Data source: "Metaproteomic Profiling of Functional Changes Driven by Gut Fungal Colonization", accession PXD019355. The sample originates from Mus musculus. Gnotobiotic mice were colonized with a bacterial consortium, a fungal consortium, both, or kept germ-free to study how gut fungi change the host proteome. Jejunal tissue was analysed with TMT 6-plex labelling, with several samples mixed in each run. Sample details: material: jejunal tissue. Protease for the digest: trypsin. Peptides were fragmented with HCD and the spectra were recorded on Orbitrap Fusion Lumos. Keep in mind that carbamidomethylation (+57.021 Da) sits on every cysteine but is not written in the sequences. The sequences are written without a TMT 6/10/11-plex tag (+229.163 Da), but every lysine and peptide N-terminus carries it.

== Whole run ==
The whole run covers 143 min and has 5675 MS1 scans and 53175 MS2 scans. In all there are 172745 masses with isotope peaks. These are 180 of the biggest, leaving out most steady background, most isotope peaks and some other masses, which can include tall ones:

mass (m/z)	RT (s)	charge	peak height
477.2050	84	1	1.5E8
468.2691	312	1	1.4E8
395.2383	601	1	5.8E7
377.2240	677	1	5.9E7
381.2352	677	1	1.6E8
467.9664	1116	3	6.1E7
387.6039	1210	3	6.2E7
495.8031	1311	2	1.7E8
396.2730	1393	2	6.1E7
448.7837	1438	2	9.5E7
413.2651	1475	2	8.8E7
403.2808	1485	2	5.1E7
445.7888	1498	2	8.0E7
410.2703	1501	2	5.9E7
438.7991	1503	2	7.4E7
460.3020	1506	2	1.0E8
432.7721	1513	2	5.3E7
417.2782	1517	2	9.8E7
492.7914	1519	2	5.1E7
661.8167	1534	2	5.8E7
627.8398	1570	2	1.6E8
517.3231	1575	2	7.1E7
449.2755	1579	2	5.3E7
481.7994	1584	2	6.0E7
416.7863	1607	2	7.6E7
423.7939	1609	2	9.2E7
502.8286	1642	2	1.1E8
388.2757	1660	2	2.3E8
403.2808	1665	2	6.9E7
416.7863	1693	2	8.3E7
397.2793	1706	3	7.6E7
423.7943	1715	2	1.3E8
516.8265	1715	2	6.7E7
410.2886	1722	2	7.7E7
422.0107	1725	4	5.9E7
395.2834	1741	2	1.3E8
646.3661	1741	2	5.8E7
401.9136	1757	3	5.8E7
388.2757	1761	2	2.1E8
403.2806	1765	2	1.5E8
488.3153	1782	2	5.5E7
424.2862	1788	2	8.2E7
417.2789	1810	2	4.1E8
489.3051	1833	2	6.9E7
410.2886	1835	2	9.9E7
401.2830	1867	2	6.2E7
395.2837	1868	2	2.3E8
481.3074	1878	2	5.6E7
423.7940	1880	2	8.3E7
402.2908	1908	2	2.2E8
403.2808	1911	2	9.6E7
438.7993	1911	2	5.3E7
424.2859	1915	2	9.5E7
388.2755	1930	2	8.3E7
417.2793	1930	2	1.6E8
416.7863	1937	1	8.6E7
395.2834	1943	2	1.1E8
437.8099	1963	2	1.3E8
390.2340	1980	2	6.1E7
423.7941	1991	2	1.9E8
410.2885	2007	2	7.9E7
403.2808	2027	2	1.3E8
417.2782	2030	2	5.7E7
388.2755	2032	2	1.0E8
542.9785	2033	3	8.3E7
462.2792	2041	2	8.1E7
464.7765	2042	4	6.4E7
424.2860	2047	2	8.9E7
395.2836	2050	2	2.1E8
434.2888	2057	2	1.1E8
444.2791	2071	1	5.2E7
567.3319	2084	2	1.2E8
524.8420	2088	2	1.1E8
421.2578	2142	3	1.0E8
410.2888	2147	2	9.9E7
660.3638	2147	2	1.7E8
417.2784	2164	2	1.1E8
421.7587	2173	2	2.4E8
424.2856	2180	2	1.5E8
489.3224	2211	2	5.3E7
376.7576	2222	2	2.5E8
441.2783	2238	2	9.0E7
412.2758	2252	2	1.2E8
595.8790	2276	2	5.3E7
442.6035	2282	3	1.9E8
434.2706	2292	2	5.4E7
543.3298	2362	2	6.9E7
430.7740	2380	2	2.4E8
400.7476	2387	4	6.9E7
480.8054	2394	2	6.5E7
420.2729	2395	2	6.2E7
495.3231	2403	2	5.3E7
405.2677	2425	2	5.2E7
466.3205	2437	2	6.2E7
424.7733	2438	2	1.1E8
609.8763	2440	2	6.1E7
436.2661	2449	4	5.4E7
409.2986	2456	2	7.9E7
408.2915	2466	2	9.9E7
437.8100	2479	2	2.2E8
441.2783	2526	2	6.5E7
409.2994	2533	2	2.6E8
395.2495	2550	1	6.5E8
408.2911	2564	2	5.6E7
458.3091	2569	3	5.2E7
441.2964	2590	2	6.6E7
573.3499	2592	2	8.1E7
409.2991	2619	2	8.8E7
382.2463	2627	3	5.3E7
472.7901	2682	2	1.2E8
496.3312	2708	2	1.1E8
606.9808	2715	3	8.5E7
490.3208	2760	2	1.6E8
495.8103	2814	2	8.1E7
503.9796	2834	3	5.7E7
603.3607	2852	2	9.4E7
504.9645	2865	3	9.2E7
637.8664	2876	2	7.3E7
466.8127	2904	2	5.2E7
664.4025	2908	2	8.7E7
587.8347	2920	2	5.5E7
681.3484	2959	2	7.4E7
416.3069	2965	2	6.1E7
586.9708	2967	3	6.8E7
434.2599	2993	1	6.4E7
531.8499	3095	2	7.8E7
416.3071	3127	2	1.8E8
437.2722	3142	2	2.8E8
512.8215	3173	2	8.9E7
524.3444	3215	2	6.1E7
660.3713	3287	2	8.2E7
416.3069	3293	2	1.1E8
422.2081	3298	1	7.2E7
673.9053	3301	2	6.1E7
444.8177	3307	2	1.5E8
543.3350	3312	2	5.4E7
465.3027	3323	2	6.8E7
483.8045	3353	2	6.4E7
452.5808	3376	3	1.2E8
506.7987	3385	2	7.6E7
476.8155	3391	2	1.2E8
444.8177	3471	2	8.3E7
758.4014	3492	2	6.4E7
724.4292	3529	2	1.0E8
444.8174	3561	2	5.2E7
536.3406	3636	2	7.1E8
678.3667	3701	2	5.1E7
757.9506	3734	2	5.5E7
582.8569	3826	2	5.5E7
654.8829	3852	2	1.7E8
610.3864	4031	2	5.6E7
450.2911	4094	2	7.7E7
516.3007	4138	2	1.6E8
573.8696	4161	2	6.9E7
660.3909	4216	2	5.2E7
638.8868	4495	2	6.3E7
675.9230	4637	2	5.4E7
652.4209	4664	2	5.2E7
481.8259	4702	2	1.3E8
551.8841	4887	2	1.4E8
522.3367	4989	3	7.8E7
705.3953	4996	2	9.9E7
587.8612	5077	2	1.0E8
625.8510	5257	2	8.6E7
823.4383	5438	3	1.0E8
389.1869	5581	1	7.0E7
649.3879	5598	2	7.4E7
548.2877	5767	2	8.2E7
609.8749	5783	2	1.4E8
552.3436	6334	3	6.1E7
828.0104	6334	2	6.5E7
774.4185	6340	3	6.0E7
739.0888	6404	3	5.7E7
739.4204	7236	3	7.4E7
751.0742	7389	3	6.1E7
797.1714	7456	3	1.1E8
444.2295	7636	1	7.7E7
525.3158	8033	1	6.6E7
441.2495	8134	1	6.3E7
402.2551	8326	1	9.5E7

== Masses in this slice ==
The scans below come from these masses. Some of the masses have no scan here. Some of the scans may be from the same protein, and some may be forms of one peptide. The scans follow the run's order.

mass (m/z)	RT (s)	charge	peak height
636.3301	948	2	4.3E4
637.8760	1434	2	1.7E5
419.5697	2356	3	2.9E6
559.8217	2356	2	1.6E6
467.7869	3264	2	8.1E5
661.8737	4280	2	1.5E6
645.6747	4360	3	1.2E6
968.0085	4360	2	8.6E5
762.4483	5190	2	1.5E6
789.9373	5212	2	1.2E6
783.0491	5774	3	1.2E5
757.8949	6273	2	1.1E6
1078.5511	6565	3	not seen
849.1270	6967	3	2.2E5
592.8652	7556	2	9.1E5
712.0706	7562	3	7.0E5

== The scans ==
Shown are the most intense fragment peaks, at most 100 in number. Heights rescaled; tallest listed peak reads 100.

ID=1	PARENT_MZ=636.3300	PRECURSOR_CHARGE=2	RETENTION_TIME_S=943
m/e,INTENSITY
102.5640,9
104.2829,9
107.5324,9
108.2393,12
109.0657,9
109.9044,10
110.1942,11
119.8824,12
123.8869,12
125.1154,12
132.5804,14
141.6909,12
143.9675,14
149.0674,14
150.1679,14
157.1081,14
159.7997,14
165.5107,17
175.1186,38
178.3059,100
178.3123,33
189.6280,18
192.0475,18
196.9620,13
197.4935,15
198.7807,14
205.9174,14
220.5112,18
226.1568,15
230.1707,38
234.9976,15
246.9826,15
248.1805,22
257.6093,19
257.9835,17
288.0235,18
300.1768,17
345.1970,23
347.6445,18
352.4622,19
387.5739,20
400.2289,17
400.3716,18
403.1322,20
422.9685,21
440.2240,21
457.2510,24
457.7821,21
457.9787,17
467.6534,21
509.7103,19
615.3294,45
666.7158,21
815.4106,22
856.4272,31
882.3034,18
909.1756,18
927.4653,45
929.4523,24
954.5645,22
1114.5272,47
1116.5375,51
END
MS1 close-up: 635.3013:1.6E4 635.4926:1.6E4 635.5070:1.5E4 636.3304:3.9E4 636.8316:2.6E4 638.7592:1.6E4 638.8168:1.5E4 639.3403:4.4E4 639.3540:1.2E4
Call: DAAQAEGGPAR - 99%
Source protein: Nitric oxide-associated protein 1 (Noa1, Q9JJG9)
Identified fragments: {"175.1186": "y1 +R", "400.2289": "y4 +GPA", "457.2510": "y5 +G", "856.4272": "y9", "927.4653": "y10 +A", "345.1970": "b1 +D", "615.3294": "b4 +AAQ", "815.4106": "b6 +AE", "929.4523": "b8 +GG", "157.1081": "y1-18", "440.2240": "y5-17", "230.1707": "intact tag"}

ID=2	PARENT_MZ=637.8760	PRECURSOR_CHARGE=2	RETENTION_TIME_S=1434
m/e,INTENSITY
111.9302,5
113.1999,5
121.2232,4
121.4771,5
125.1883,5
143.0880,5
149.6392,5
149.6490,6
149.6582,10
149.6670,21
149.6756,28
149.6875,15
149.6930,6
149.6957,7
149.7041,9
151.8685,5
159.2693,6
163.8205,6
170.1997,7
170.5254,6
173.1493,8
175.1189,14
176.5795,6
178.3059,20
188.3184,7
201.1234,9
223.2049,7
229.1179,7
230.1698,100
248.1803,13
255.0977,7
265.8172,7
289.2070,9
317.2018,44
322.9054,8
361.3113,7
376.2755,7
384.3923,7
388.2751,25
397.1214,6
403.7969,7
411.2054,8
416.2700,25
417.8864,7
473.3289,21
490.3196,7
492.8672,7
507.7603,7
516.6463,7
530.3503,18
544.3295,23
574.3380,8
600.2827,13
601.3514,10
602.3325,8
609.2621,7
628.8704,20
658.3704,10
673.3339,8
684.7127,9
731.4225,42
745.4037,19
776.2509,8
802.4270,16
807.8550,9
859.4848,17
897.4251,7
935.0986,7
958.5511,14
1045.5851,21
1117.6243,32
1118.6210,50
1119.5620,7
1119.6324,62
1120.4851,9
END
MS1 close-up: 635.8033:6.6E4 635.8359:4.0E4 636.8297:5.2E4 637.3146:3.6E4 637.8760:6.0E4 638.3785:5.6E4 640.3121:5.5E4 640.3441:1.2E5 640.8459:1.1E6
Call: SVQGGSGPK - 99%
Source protein: Diacylglycerol O-acyltransferase 1 (Dgat1, Q9Z2A7)
Identified fragments: {"376.2755": "y1 +K", "473.3289": "y2 +P", "530.3503": "y3 +G", "731.4225": "y6 +GGS", "859.4848": "y7 +Q", "958.5511": "y8 +V", "317.2018": "b1 +S", "416.2700": "b2 +V", "544.3295": "b3 +Q", "601.3514": "b4 +G", "658.3704": "b5 +G", "745.4037": "b6 +S", "802.4270": "b7 +G", "289.2070": "a1", "388.2751": "a2", "628.8704": "parent-18^2+", "230.1698": "intact tag"}

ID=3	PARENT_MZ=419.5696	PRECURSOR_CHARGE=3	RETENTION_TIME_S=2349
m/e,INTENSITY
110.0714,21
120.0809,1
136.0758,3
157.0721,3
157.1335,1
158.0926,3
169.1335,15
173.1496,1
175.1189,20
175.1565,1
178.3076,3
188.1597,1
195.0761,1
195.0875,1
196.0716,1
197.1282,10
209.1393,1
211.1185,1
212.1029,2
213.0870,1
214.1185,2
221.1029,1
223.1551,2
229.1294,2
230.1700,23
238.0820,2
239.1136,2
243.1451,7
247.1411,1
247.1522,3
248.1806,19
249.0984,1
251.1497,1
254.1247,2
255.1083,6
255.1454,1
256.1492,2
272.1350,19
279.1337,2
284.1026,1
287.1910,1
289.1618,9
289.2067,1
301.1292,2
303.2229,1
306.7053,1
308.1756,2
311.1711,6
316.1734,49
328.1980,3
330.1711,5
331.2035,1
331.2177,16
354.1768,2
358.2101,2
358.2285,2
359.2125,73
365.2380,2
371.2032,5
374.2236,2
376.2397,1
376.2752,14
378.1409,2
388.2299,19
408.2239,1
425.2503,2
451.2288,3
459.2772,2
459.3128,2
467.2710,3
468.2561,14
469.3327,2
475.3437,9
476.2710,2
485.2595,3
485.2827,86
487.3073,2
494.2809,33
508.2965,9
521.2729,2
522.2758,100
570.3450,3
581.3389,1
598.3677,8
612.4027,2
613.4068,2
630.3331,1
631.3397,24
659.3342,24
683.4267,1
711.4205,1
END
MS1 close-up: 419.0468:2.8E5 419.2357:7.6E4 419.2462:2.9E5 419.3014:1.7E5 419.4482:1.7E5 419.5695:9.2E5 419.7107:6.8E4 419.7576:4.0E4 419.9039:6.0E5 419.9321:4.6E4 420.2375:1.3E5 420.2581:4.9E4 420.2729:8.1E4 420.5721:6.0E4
Call: EYHLPVNR - 99%
Source protein: Galactose mutarotase (Galm, Q8K157)
Identified fragments: {"175.1189": "y1 +R", "289.1618": "y2 +N", "388.2299": "y3 +V", "485.2827": "y4 +P", "243.1451": "y4^2+", "598.3677": "y5 +L", "359.2125": "b1 +E", "522.2758": "b2 +Y", "659.3342": "b3 +H", "330.1711": "b3^2+", "158.0926": "y1-17", "272.1350": "y2-17", "371.2032": "y3-17", "467.2710": "y4-18", "468.2561": "y4-17", "581.3389": "y5-17", "331.2177": "a1", "494.2809": "a2", "631.3397": "a3", "169.1335": "int(PV-28)", "197.1282": "int(PV)", "214.1185": "int(VN)", "223.1551": "int(HL-28)", "251.1497": "int(HL)", "301.1292": "int(YH)", "311.1711": "int(PVN)", "110.0714": "immonium H", "136.0758": "immonium Y", "230.1700": "intact tag"}

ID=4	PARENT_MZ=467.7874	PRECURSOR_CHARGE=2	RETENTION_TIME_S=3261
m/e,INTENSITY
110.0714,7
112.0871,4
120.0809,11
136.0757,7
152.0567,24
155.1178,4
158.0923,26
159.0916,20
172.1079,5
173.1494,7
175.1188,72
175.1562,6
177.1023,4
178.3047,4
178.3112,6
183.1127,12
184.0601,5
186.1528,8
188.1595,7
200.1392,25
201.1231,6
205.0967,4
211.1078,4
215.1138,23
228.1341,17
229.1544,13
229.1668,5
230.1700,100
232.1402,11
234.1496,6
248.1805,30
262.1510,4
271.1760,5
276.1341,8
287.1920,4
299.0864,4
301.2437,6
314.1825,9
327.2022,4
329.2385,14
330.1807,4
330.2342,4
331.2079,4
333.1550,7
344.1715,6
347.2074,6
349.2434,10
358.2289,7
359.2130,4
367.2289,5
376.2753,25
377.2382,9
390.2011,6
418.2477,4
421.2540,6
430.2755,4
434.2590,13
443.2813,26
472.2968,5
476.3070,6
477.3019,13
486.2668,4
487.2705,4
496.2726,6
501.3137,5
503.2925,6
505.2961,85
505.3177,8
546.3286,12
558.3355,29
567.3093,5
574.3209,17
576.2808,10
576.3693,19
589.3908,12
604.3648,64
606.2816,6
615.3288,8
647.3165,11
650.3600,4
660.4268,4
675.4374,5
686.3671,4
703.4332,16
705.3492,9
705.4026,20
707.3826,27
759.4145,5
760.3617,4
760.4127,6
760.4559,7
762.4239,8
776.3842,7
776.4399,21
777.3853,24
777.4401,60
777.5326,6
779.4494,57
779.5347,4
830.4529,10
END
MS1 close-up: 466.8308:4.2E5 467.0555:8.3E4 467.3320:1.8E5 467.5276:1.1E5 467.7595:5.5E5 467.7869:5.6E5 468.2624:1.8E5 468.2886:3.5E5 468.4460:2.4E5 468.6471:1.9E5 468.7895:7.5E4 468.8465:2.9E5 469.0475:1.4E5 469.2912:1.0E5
Call: FGAVVGR - 99%
Source protein: Galactose mutarotase (Galm, Q8K157)
Identified fragments: {"175.1188": "y1 +R", "232.1402": "y2 +G", "331.2079": "y3 +V", "430.2755": "y4 +V", "501.3137": "y5 +A", "558.3355": "y6 +G", "377.2382": "b1 +F", "434.2590": "b2 +G", "505.2961": "b3 +A", "604.3648": "b4 +V", "703.4332": "b5 +V", "760.4559": "b6 +G", "158.0923": "y1-17", "215.1138": "y2-17", "314.1825": "y3-17", "349.2434": "a1", "477.3019": "a3", "576.3693": "a4", "675.4374": "a5", "228.1341": "int(GAV)", "327.2022": "int(GAVV)", "112.0871": "immonium R-17", "120.0809": "immonium F", "230.1700": "intact tag"}

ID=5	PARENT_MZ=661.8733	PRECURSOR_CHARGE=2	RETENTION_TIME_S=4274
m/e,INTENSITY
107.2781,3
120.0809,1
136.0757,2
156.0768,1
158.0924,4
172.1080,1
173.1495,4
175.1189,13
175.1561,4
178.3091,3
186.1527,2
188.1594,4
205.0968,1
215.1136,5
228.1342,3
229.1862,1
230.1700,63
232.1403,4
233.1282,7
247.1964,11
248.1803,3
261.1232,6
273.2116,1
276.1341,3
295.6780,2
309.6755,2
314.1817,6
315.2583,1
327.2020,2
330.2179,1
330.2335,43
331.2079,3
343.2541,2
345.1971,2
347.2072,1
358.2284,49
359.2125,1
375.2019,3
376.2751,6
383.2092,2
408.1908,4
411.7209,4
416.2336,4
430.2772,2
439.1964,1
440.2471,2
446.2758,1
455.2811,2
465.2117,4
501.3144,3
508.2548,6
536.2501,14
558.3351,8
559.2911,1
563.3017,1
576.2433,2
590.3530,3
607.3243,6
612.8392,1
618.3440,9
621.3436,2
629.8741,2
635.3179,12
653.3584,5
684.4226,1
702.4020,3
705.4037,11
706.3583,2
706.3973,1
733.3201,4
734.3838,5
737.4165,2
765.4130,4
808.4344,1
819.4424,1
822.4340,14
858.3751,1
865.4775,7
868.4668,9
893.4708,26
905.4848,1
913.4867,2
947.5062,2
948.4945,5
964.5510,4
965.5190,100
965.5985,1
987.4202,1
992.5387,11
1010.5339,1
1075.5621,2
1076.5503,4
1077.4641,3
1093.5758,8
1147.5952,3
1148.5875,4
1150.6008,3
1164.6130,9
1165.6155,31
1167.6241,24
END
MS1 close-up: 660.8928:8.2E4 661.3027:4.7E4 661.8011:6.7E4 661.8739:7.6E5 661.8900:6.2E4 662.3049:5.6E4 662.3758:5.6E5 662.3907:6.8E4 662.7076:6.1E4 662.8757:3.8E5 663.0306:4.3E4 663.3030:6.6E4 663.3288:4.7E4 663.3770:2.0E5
Compared with scan 4, the neutral mass is about 388.17 Da heavier. The peaks in common include scan 4's y1, y2, y3, y4, y5 and y6. Moved by the same mass: that scan's b1 to 765.4130 (b4 here), b2 to 822.4340 (b5 here), b3 to 893.4708 (b6 here), b4 to 992.5387 (b7 here).
Call: QPYFGAVVGR - 99%
Source protein: Galactose mutarotase (Galm, Q8K157)
Identified fragments: {"175.1189": "y1 +R", "232.1403": "y2 +G", "331.2079": "y3 +V", "430.2772": "y4 +V", "501.3144": "y5 +A", "558.3351": "y6 +G", "705.4037": "y7 +F", "868.4668": "y8 +Y", "965.5190": "y9 +P", "358.2284": "b1 +Q", "455.2811": "b2 +P", "618.3440": "b3 +Y", "765.4130": "b4 +F", "822.4340": "b5 +G", "893.4708": "b6 +A", "992.5387": "b7 +V", "158.0924": "y1-17", "215.1136": "y2-17", "314.1817": "y3-17", "948.4945": "y9-17", "330.2335": "a1", "590.3530": "a3", "737.4165": "a4", "865.4775": "a6", "964.5510": "a7", "653.3584": "parent-17^2+", "205.0968": "int(FG)", "228.1342": "int(GAV)", "233.1282": "int(PY-28)", "261.1232": "int(PY)", "276.1341": "int(FGA)", "327.2020": "int(GAVV)", "375.2019": "int(FGAV)", "408.1908": "int(PYF)", "439.1964": "int(YFGA)", "465.2117": "int(PYFG)", "536.2501": "int(PYFGA)", "635.3179": "int(PYFGAV)", "120.0809": "immonium F", "136.0757": "immonium Y", "230.1700": "intact tag"}

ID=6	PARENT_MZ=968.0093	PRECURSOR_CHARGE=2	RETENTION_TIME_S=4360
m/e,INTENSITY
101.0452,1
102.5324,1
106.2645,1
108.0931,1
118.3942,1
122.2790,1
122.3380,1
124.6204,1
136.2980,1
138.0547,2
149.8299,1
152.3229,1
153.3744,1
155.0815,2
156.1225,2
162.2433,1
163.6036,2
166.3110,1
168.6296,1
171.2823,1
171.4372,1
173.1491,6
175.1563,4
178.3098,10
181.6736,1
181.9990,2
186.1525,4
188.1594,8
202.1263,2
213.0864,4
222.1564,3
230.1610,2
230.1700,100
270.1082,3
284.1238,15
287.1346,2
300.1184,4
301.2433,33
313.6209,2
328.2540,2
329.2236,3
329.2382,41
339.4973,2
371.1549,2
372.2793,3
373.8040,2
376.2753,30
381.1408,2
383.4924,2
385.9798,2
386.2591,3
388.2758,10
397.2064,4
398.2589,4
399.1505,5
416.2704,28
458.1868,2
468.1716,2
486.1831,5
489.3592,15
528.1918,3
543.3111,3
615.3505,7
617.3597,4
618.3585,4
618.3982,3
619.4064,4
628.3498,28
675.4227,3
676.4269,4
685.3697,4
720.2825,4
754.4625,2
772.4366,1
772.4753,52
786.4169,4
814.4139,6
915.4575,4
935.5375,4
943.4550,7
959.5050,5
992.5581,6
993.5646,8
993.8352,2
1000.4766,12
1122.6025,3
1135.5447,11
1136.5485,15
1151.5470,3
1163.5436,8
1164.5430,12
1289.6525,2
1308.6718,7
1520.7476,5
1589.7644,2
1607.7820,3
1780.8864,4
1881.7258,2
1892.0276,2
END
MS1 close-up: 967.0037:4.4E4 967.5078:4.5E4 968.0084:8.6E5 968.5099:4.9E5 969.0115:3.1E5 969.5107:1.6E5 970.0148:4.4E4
Call: VSPDGEEGYPGELK - 99%
Source protein: Galactose mutarotase (Galm, Q8K157)
Identified fragments: {"376.2753": "y1 +K", "489.3592": "y2 +L", "618.3982": "y3 +E", "675.4227": "y4 +G", "772.4753": "y5 +P", "935.5375": "y6 +Y", "992.5581": "y7 +G", "329.2382": "b1 +V", "416.2704": "b2 +S", "628.3498": "b4 +PD", "685.3697": "b5 +G", "814.4139": "b6 +E", "943.4550": "b7 +E", "1000.4766": "b8 +G", "1163.5436": "b9 +Y", "754.4625": "y5-18", "1289.6525": "y10-18", "1589.7644": "y13-17", "398.2589": "b2-18", "301.2433": "a1", "388.2758": "a2", "786.4169": "a6", "915.4575": "a7", "1135.5447": "a9", "155.0815": "int(PG)", "213.0864": "int(PD)", "270.1082": "int(PDG)", "284.1238": "int(PGE)", "300.1184": "int(SPD)", "397.2064": "int(PGEL)", "399.1505": "int(PDGE)", "528.1918": "int(PDGEE)", "230.1700": "intact tag", "1136.5485": "a9 13C"}

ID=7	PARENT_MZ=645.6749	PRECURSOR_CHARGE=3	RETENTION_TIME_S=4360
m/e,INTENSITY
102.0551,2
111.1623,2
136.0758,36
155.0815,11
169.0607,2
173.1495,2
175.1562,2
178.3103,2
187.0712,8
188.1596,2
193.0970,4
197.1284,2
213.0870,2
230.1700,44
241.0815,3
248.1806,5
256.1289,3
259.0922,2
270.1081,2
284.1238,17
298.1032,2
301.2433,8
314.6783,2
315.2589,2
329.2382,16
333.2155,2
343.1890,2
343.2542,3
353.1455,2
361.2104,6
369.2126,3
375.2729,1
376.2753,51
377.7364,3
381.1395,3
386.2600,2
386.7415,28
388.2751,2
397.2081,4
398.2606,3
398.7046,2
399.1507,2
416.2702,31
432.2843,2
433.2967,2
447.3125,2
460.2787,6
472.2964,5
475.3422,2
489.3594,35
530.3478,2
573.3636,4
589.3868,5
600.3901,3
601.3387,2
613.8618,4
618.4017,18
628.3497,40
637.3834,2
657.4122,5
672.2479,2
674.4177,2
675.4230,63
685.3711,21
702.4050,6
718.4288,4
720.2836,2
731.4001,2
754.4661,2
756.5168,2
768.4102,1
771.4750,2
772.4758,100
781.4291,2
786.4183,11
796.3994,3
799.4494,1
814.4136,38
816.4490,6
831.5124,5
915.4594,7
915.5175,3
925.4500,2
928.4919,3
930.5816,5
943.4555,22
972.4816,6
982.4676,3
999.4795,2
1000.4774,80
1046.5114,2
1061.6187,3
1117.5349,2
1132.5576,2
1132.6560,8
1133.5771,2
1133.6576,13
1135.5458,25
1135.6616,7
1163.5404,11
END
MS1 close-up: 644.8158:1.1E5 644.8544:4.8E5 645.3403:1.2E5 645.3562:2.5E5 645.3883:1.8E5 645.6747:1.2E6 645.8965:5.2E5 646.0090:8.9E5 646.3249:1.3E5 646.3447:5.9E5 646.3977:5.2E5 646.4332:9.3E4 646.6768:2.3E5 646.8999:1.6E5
The same neutral mass as scan 6, in a different charge state and at about the same time. The peaks in common include that scan's b7, b8, b9, y1, y2, y3, y4 and y5.
Call: VSPDGEEGYPGELK - 99%
Source protein: Galactose mutarotase (Galm, Q8K157)
Identified fragments: {"376.2753": "y1 +K", "489.3594": "y2 +L", "618.4017": "y3 +E", "675.4230": "y4 +G", "772.4758": "y5 +P", "386.7415": "y5^2+", "329.2382": "b1 +V", "416.2702": "b2 +S", "628.3497": "b4 +PD", "685.3711": "b5 +G", "814.4136": "b6 +E", "943.4555": "b7 +E", "1000.4774": "b8 +G", "1163.5404": "b9 +Y", "600.3901": "y3-18", "657.4122": "y4-18", "754.4661": "y5-18", "377.7364": "y5-18^2+", "398.2606": "b2-18", "796.3994": "b6-18", "925.4500": "b7-18", "982.4676": "b8-18", "301.2433": "a1", "388.2751": "a2", "786.4183": "a6", "915.4594": "a7", "972.4816": "a8", "1135.5458": "a9", "155.0815": "int(PG)", "169.0607": "int(GE-18)", "187.0712": "int(GE)", "213.0870": "int(PD)", "241.0815": "int(EE-18)", "259.0922": "int(EE)", "270.1081": "int(PDG)", "284.1238": "int(PGE)", "397.2081": "int(PGEL)", "399.1507": "int(PDGE)", "102.0551": "immonium E", "136.0758": "immonium Y", "230.1700": "intact tag"}

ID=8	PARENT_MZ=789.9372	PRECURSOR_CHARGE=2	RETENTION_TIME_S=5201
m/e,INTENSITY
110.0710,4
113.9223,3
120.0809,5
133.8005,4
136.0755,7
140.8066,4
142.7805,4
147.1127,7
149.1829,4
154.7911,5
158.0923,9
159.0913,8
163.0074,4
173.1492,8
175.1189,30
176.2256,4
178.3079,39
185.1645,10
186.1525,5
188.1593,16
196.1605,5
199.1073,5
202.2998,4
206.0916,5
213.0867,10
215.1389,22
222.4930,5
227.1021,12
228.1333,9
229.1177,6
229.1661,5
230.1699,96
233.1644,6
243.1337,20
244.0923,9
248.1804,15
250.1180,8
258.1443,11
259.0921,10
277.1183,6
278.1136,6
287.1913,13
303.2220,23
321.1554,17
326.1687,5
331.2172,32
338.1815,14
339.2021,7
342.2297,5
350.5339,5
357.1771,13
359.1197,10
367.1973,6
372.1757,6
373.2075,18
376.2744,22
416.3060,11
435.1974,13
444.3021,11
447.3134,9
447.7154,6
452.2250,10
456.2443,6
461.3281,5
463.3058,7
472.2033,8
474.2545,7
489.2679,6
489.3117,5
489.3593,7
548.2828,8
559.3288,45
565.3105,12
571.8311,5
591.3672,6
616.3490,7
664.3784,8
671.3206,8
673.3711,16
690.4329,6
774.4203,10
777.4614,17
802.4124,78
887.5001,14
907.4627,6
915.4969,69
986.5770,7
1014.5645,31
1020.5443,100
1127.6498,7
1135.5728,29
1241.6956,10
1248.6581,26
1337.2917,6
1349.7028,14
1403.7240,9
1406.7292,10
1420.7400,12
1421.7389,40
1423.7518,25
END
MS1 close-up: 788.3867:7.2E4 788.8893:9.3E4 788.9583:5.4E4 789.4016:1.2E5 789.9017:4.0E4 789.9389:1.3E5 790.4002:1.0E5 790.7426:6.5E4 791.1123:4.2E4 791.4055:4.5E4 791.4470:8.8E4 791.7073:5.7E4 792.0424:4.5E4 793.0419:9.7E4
Call: TLDGGELVINYR - 99%
Source protein: Galactose mutarotase (Galm, Q8K157)
Identified fragments: {"175.1189": "y1 +R", "338.1815": "y2 +Y", "452.2250": "y3 +N", "565.3105": "y4 +I", "664.3784": "y5 +V", "777.4614": "y6 +L", "1020.5443": "y9 +GGE", "1135.5728": "y10 +D", "1248.6581": "y11 +L", "331.2172": "b1 +T", "444.3021": "b2 +L", "559.3288": "b3 +D", "616.3490": "b4 +G", "673.3711": "b5 +G", "802.4124": "b6 +E", "915.4969": "b7 +L", "1014.5645": "b8 +V", "1127.6498": "b9 +I", "1241.6956": "b10 +N", "158.0923": "y1-17", "321.1554": "y2-17", "435.1974": "y3-17", "548.2828": "y4-17", "303.2220": "a1", "416.3060": "a2", "774.4203": "a6", "887.5001": "a7", "986.5770": "a8", "215.1389": "int(EL-28)", "228.1333": "int(IN)", "229.1177": "int(LD)", "243.1337": "int(EL)", "244.0923": "int(GGE)", "250.1180": "int(NY-28)", "278.1136": "int(NY)", "357.1771": "int(GGEL)", "359.1197": "int(DGGE)", "136.0755": "immonium Y", "230.1699": "intact tag"}

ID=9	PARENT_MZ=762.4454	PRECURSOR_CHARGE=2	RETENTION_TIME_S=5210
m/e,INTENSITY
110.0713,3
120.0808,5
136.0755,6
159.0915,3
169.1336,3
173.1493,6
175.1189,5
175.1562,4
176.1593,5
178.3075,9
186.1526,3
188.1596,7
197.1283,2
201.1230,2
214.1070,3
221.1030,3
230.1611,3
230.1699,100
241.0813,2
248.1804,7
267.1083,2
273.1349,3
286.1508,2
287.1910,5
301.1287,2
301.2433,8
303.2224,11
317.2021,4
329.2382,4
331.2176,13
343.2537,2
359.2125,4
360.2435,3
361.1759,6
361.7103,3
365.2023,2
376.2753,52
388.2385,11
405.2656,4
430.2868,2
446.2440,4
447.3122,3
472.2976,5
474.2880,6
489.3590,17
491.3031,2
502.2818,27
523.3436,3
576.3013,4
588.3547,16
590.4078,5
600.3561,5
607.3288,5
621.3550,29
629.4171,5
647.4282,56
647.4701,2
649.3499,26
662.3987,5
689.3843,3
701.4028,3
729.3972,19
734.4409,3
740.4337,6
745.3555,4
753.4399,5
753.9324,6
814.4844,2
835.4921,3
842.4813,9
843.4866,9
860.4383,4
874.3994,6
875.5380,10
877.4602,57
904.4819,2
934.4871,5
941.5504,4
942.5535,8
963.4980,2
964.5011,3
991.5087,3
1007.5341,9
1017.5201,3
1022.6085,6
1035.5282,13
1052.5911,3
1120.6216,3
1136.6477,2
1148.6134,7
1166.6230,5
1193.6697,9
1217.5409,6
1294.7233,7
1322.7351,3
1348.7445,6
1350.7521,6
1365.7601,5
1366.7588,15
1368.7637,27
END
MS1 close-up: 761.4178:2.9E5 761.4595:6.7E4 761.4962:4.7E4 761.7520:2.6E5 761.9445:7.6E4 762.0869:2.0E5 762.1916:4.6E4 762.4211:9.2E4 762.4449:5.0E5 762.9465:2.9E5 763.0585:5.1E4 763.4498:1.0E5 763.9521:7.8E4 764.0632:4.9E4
Call: TGNFLDGTLK - 99%
Source protein: Galactose mutarotase (Galm, Q8K157)
Identified fragments: {"376.2753": "y1 +K", "489.3590": "y2 +L", "590.4078": "y3 +T", "647.4282": "y4 +G", "875.5380": "y6 +LD", "1022.6085": "y7 +F", "1136.6477": "y8 +N", "1193.6697": "y9 +G", "331.2176": "b1 +T", "388.2385": "b2 +G", "502.2818": "b3 +N", "649.3499": "b4 +F", "877.4602": "b6 +LD", "934.4871": "b7 +G", "1035.5282": "b8 +T", "1148.6134": "b9 +L", "629.4171": "y4-18", "860.4383": "b6-17", "1017.5201": "b8-18", "303.2224": "a1", "360.2435": "a2", "474.2880": "a3", "621.3550": "a4", "1007.5341": "a8", "1120.6216": "a9", "753.4399": "parent-18^2+", "753.9324": "parent-17^2+", "120.0808": "immonium F", "230.1699": "intact tag"}

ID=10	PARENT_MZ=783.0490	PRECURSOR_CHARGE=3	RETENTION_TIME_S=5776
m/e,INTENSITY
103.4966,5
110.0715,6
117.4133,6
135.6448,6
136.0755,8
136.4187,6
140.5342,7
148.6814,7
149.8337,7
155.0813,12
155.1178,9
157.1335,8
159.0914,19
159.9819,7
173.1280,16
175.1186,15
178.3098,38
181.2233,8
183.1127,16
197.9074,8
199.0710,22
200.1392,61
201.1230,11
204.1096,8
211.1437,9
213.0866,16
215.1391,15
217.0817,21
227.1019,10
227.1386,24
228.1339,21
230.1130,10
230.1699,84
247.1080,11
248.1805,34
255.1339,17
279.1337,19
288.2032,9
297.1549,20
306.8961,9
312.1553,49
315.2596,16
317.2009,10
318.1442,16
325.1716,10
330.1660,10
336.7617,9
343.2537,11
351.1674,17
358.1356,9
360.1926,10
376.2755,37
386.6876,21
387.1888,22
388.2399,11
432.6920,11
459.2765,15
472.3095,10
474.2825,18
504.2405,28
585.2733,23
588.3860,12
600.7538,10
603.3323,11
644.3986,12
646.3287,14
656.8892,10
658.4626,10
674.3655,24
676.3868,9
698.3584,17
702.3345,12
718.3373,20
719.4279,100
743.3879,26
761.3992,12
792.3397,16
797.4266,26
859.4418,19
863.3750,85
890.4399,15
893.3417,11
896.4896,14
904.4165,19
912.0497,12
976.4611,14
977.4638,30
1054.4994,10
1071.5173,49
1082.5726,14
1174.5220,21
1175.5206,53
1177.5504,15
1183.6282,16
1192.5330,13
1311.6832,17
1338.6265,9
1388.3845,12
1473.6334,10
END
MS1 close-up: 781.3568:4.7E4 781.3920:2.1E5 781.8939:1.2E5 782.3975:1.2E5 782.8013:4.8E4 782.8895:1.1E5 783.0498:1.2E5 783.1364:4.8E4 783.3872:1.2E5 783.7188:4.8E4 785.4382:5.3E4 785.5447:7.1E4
Call: SAAGSASEASEVPDNVGDWLR - 99%
Source protein: Mitochondrial import receptor subunit TOM6 homolog (Tomm6, Q9CQN3)
Identified fragments: {"175.1186": "y1 +R", "288.2032": "y2 +L", "474.2825": "y3 +W", "646.3287": "y5 +GD", "859.4418": "y7 +NV", "1071.5173": "y9 +PD", "317.2009": "b1 +S", "388.2399": "b2 +A", "459.2765": "b3 +A", "603.3323": "b5 +GS", "674.3655": "b6 +A", "761.3992": "b7 +S", "890.4399": "b8 +E", "1177.5504": "b11 +ASE", "1054.4994": "y9-17", "743.3879": "b7-18", "159.0914": "immonium W", "230.1699": "intact tag"}

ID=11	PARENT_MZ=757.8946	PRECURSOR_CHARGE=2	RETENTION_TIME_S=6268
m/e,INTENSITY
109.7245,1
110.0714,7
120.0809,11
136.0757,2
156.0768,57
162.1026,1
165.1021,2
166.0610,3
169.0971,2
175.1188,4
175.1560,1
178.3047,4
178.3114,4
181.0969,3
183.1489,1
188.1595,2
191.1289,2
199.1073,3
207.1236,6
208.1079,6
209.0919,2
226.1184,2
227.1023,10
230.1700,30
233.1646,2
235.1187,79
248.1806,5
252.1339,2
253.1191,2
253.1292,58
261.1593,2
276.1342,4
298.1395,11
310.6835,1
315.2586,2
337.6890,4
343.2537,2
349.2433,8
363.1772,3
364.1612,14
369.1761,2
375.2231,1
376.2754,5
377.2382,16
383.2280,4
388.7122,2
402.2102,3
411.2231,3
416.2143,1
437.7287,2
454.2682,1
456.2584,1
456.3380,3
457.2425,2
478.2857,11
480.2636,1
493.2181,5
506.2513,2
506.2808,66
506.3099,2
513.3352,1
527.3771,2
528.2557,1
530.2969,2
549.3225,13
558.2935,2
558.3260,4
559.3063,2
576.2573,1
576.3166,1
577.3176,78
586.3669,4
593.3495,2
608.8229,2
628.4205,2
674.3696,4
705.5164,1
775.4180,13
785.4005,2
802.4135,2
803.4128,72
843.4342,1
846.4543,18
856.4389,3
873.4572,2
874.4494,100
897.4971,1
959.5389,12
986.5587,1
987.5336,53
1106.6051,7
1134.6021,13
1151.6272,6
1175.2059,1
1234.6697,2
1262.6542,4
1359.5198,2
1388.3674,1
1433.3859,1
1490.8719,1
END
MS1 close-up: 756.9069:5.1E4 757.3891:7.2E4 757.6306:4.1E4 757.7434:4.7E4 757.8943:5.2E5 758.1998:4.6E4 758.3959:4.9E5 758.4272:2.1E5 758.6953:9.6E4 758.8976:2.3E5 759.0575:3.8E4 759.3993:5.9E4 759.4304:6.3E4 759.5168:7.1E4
Call: unidentified

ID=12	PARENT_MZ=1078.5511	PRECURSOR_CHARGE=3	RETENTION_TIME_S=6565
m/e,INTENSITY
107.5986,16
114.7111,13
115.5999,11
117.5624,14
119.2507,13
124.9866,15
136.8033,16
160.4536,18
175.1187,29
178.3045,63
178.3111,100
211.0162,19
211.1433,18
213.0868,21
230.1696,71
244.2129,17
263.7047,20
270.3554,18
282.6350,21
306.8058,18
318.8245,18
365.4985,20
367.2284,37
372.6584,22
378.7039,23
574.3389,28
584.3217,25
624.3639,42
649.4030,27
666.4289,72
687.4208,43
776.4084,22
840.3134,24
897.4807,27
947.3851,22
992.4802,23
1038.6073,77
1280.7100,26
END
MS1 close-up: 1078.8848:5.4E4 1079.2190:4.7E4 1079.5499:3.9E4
Call: HSGLCLETQNWPDSVNQPQFPPALLR - 90%
Source protein: Galactose mutarotase (Galm, Q8K157)
Identified fragments: {"175.1187": "y1 +R", "666.4289": "y6", "1038.6073": "y9 +PQF", "1280.7100": "y11 +NQ", "367.2284": "b1 +H", "624.3639": "b4 +SGL", "897.4807": "b6 +CL", "649.4030": "y6-17", "230.1696": "intact tag"}

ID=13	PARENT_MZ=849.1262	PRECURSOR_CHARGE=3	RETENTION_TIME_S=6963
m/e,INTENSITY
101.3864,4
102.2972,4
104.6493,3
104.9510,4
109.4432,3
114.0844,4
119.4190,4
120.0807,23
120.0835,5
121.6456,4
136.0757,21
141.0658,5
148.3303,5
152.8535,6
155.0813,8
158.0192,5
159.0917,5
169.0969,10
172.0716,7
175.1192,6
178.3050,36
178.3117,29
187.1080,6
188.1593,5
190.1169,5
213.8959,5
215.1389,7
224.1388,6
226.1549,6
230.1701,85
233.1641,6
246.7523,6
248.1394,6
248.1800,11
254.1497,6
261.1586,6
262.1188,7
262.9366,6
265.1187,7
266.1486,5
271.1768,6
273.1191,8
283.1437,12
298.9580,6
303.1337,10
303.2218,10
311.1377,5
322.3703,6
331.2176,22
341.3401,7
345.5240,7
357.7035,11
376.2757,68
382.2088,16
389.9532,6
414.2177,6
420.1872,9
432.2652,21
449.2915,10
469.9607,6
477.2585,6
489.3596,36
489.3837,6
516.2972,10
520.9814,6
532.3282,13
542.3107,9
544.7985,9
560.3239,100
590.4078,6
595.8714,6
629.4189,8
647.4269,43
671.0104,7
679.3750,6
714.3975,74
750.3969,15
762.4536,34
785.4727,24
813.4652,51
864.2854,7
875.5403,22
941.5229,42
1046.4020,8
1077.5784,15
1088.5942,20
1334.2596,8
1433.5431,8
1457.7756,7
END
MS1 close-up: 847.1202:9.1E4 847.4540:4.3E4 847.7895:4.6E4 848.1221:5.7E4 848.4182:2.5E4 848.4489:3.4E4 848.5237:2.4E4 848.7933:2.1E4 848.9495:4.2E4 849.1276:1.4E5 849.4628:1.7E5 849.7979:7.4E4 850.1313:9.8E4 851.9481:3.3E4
Relative to scan 9, the neutral mass is about 1021.48 Da heavier. Recurring here: that scan's b1, y1, y2, y3, y4 and y6.
Call: TTQPGVQFYTGNFLDGTLK - 99%
Source protein: Galactose mutarotase (Galm, Q8K157)
Identified fragments: {"376.2757": "y1 +K", "489.3596": "y2 +L", "590.4078": "y3 +T", "647.4269": "y4 +G", "762.4536": "y5 +D", "875.5403": "y6 +L", "1457.7756": "y11", "331.2176": "b1 +T", "432.2652": "b2 +T", "560.3239": "b3 +Q", "714.3975": "b5 +PG", "813.4652": "b6 +V", "941.5229": "b7 +Q", "1088.5942": "b8 +F", "629.4189": "y4-18", "542.3107": "b3-18", "303.2218": "a1", "532.3282": "a3", "785.4727": "a6", "155.0813": "int(PG)", "172.0716": "int(GN)", "215.1389": "int(TL)", "233.1641": "int(FL-28)", "254.1497": "int(PGV)", "261.1586": "int(FL)", "262.1188": "int(NF)", "265.1187": "int(YT)", "273.1191": "int(TGN)", "283.1437": "int(FY-28)", "311.1377": "int(FY)", "382.2088": "int(QPGV)", "420.1872": "int(TGNF)", "120.0807": "immonium F", "136.0757": "immonium Y", "230.1701": "intact tag"}

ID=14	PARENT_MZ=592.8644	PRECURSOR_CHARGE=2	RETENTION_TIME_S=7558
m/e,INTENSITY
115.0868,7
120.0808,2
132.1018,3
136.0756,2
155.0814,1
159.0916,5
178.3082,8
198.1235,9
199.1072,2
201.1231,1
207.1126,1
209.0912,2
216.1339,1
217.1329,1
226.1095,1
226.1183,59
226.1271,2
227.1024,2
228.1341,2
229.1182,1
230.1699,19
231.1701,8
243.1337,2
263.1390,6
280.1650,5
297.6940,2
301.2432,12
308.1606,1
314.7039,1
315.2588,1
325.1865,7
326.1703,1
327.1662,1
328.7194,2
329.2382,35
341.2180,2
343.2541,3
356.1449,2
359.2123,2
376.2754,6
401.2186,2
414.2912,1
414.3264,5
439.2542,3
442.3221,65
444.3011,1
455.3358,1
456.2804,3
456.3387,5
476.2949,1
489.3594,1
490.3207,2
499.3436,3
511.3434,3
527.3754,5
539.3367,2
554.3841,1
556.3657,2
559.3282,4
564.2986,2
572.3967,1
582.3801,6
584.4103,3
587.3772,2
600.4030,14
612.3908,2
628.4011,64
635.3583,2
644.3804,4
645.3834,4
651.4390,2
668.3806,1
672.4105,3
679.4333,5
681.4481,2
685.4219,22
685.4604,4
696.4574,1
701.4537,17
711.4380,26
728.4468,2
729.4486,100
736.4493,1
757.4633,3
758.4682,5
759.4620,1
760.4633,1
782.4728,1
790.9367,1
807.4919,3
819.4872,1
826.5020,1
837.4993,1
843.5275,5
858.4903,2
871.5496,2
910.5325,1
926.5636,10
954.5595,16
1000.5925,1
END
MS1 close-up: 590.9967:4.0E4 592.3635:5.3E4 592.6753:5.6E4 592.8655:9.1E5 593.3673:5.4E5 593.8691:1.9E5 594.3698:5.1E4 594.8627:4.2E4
Call: VLWTPQVL - 99%
Source protein: Galactose mutarotase (Galm, Q8K157)
Identified fragments: {"132.1018": "y1 +L", "231.1701": "y2 +V", "456.2804": "y4 +PQ", "329.2382": "b1 +V", "442.3221": "b2 +L", "628.4011": "b3 +W", "729.4486": "b4 +T", "826.5020": "b5 +P", "954.5595": "b6 +Q", "341.2180": "y3-18", "439.2542": "y4-17", "711.4380": "b4-18", "301.2432": "a1", "414.3264": "a2", "600.4030": "a3", "701.4537": "a4", "926.5636": "a6", "198.1235": "int(PQ-28)", "199.1072": "int(TP)", "226.1183": "int(PQ)", "228.1341": "int(QV)", "325.1865": "int(PQV)", "327.1662": "int(TPQ)", "401.2186": "int(LWT)", "159.0916": "immonium W", "230.1699": "intact tag"}

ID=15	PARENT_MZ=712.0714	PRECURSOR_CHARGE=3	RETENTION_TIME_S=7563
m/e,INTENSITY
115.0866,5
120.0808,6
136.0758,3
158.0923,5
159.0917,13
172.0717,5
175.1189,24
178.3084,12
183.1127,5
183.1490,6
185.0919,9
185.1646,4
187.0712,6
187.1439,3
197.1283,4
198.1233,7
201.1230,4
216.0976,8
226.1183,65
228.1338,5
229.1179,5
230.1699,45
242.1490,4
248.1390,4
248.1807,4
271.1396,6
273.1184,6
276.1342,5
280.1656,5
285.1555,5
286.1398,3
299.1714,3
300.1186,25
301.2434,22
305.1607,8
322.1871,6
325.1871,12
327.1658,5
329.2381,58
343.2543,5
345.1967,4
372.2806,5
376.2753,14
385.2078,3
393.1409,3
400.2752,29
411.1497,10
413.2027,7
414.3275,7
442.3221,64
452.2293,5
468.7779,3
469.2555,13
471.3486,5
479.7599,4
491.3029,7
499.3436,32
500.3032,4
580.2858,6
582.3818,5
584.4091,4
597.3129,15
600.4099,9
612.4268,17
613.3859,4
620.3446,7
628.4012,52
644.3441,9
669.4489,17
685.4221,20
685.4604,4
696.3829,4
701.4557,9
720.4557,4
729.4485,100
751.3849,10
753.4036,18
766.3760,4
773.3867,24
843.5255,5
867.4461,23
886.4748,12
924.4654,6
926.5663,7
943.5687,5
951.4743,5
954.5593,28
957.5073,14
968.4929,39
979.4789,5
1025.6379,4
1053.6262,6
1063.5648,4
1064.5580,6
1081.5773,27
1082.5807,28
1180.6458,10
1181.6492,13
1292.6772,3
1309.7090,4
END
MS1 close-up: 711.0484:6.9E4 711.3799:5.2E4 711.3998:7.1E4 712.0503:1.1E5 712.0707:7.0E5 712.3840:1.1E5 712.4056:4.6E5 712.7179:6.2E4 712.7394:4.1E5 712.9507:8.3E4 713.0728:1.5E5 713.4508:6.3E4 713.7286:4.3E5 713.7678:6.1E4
Relative to scan 14, the neutral mass is about 949.48 Da heavier. Recurring here: that scan's b1, b2, b3, b4 and b6. Moved by the same mass: scan 14's y1 to 1081.5773 (y9 here), y2 to 1180.6458 (y10 here).
Call: VLWTPQVLTNGVQFFR - 99%
Source protein: Galactose mutarotase (Galm, Q8K157)
Identified fragments: {"175.1189": "y1 +R", "322.1871": "y2 +F", "469.2555": "y3 +F", "597.3129": "y4 +Q", "696.3829": "y5 +V", "753.4036": "y6 +G", "867.4461": "y7 +N", "968.4929": "y8 +T", "1081.5773": "y9 +L", "1180.6458": "y10 +V", "329.2381": "b1 +V", "442.3221": "b2 +L", "628.4012": "b3 +W", "729.4485": "b4 +T", "954.5593": "b6 +PQ", "1053.6262": "b7 +V", "158.0923": "y1-17", "305.1607": "y2-17", "452.2293": "y3-17", "580.2858": "y4-17", "951.4743": "y8-17", "1063.5648": "y9-18", "1064.5580": "y9-17", "301.2434": "a1", "414.3275": "a2", "600.4099": "a3", "701.4557": "a4", "926.5663": "a6", "1025.6379": "a7", "172.0717": "int(NG)", "198.1233": "int(PQ-28)", "216.0976": "int(TN)", "226.1183": "int(PQ)", "228.1338": "int(QV)", "248.1390": "int(QF-28)", "271.1396": "int(NGV)", "273.1184": "int(TNG)", "276.1342": "int(QF)", "285.1555": "int(GVQ)", "325.1871": "int(PQV)", "327.1658": "int(TPQ)", "120.0808": "immonium F", "159.0917": "immonium W", "230.1699": "intact tag", "1082.5807": "y9 13C", "1181.6492": "y10 13C"}
Looks chimeric with: DLADELALVDVMEDK/3 at m/z 712.05, with y1 376.2753, y2 491.3029, y3 620.3446, b4 644.3441, y4 751.3849, b5 773.3867, b6 886.4748, b7 957.5073

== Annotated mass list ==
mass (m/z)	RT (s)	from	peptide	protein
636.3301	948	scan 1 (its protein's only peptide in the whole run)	DAAQAEGGPAR	Noa1 (rests on one peptide)
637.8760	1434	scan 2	SVQGGSGPK	Dgat1
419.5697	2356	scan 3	EYHLPVNR	Galm
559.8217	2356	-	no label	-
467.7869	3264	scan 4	FGAVVGR	Galm
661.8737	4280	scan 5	QPYFGAVVGR	Galm
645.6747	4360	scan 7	VSPDGEEGYPGELK	Galm
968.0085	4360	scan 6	VSPDGEEGYPGELK	Galm
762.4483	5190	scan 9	TGNFLDGTLK	Galm
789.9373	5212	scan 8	TLDGGELVINYR	Galm
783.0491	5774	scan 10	SAAGSASEASEVPDNVGDWLR	Tomm6
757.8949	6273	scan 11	no label	-
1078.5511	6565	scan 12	HSGLCLETQNWPDSVNQPQFPPALLR	Galm
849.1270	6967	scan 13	TTQPGVQFYTGNFLDGTLK	Galm
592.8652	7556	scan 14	VLWTPQVL	Galm
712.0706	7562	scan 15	VLWTPQVLTNGVQFFR	Galm

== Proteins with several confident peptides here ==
- Scans 3, 4, 5, 6, 7, 8, 9, 12, 13, 14 and 15: 10 peptides of Galactose mutarotase (Galm, Q8K157). These scans cover residues 69-78, 94-101, 116-145, 151-162, 273-291 and 301-326 of its 342 residues.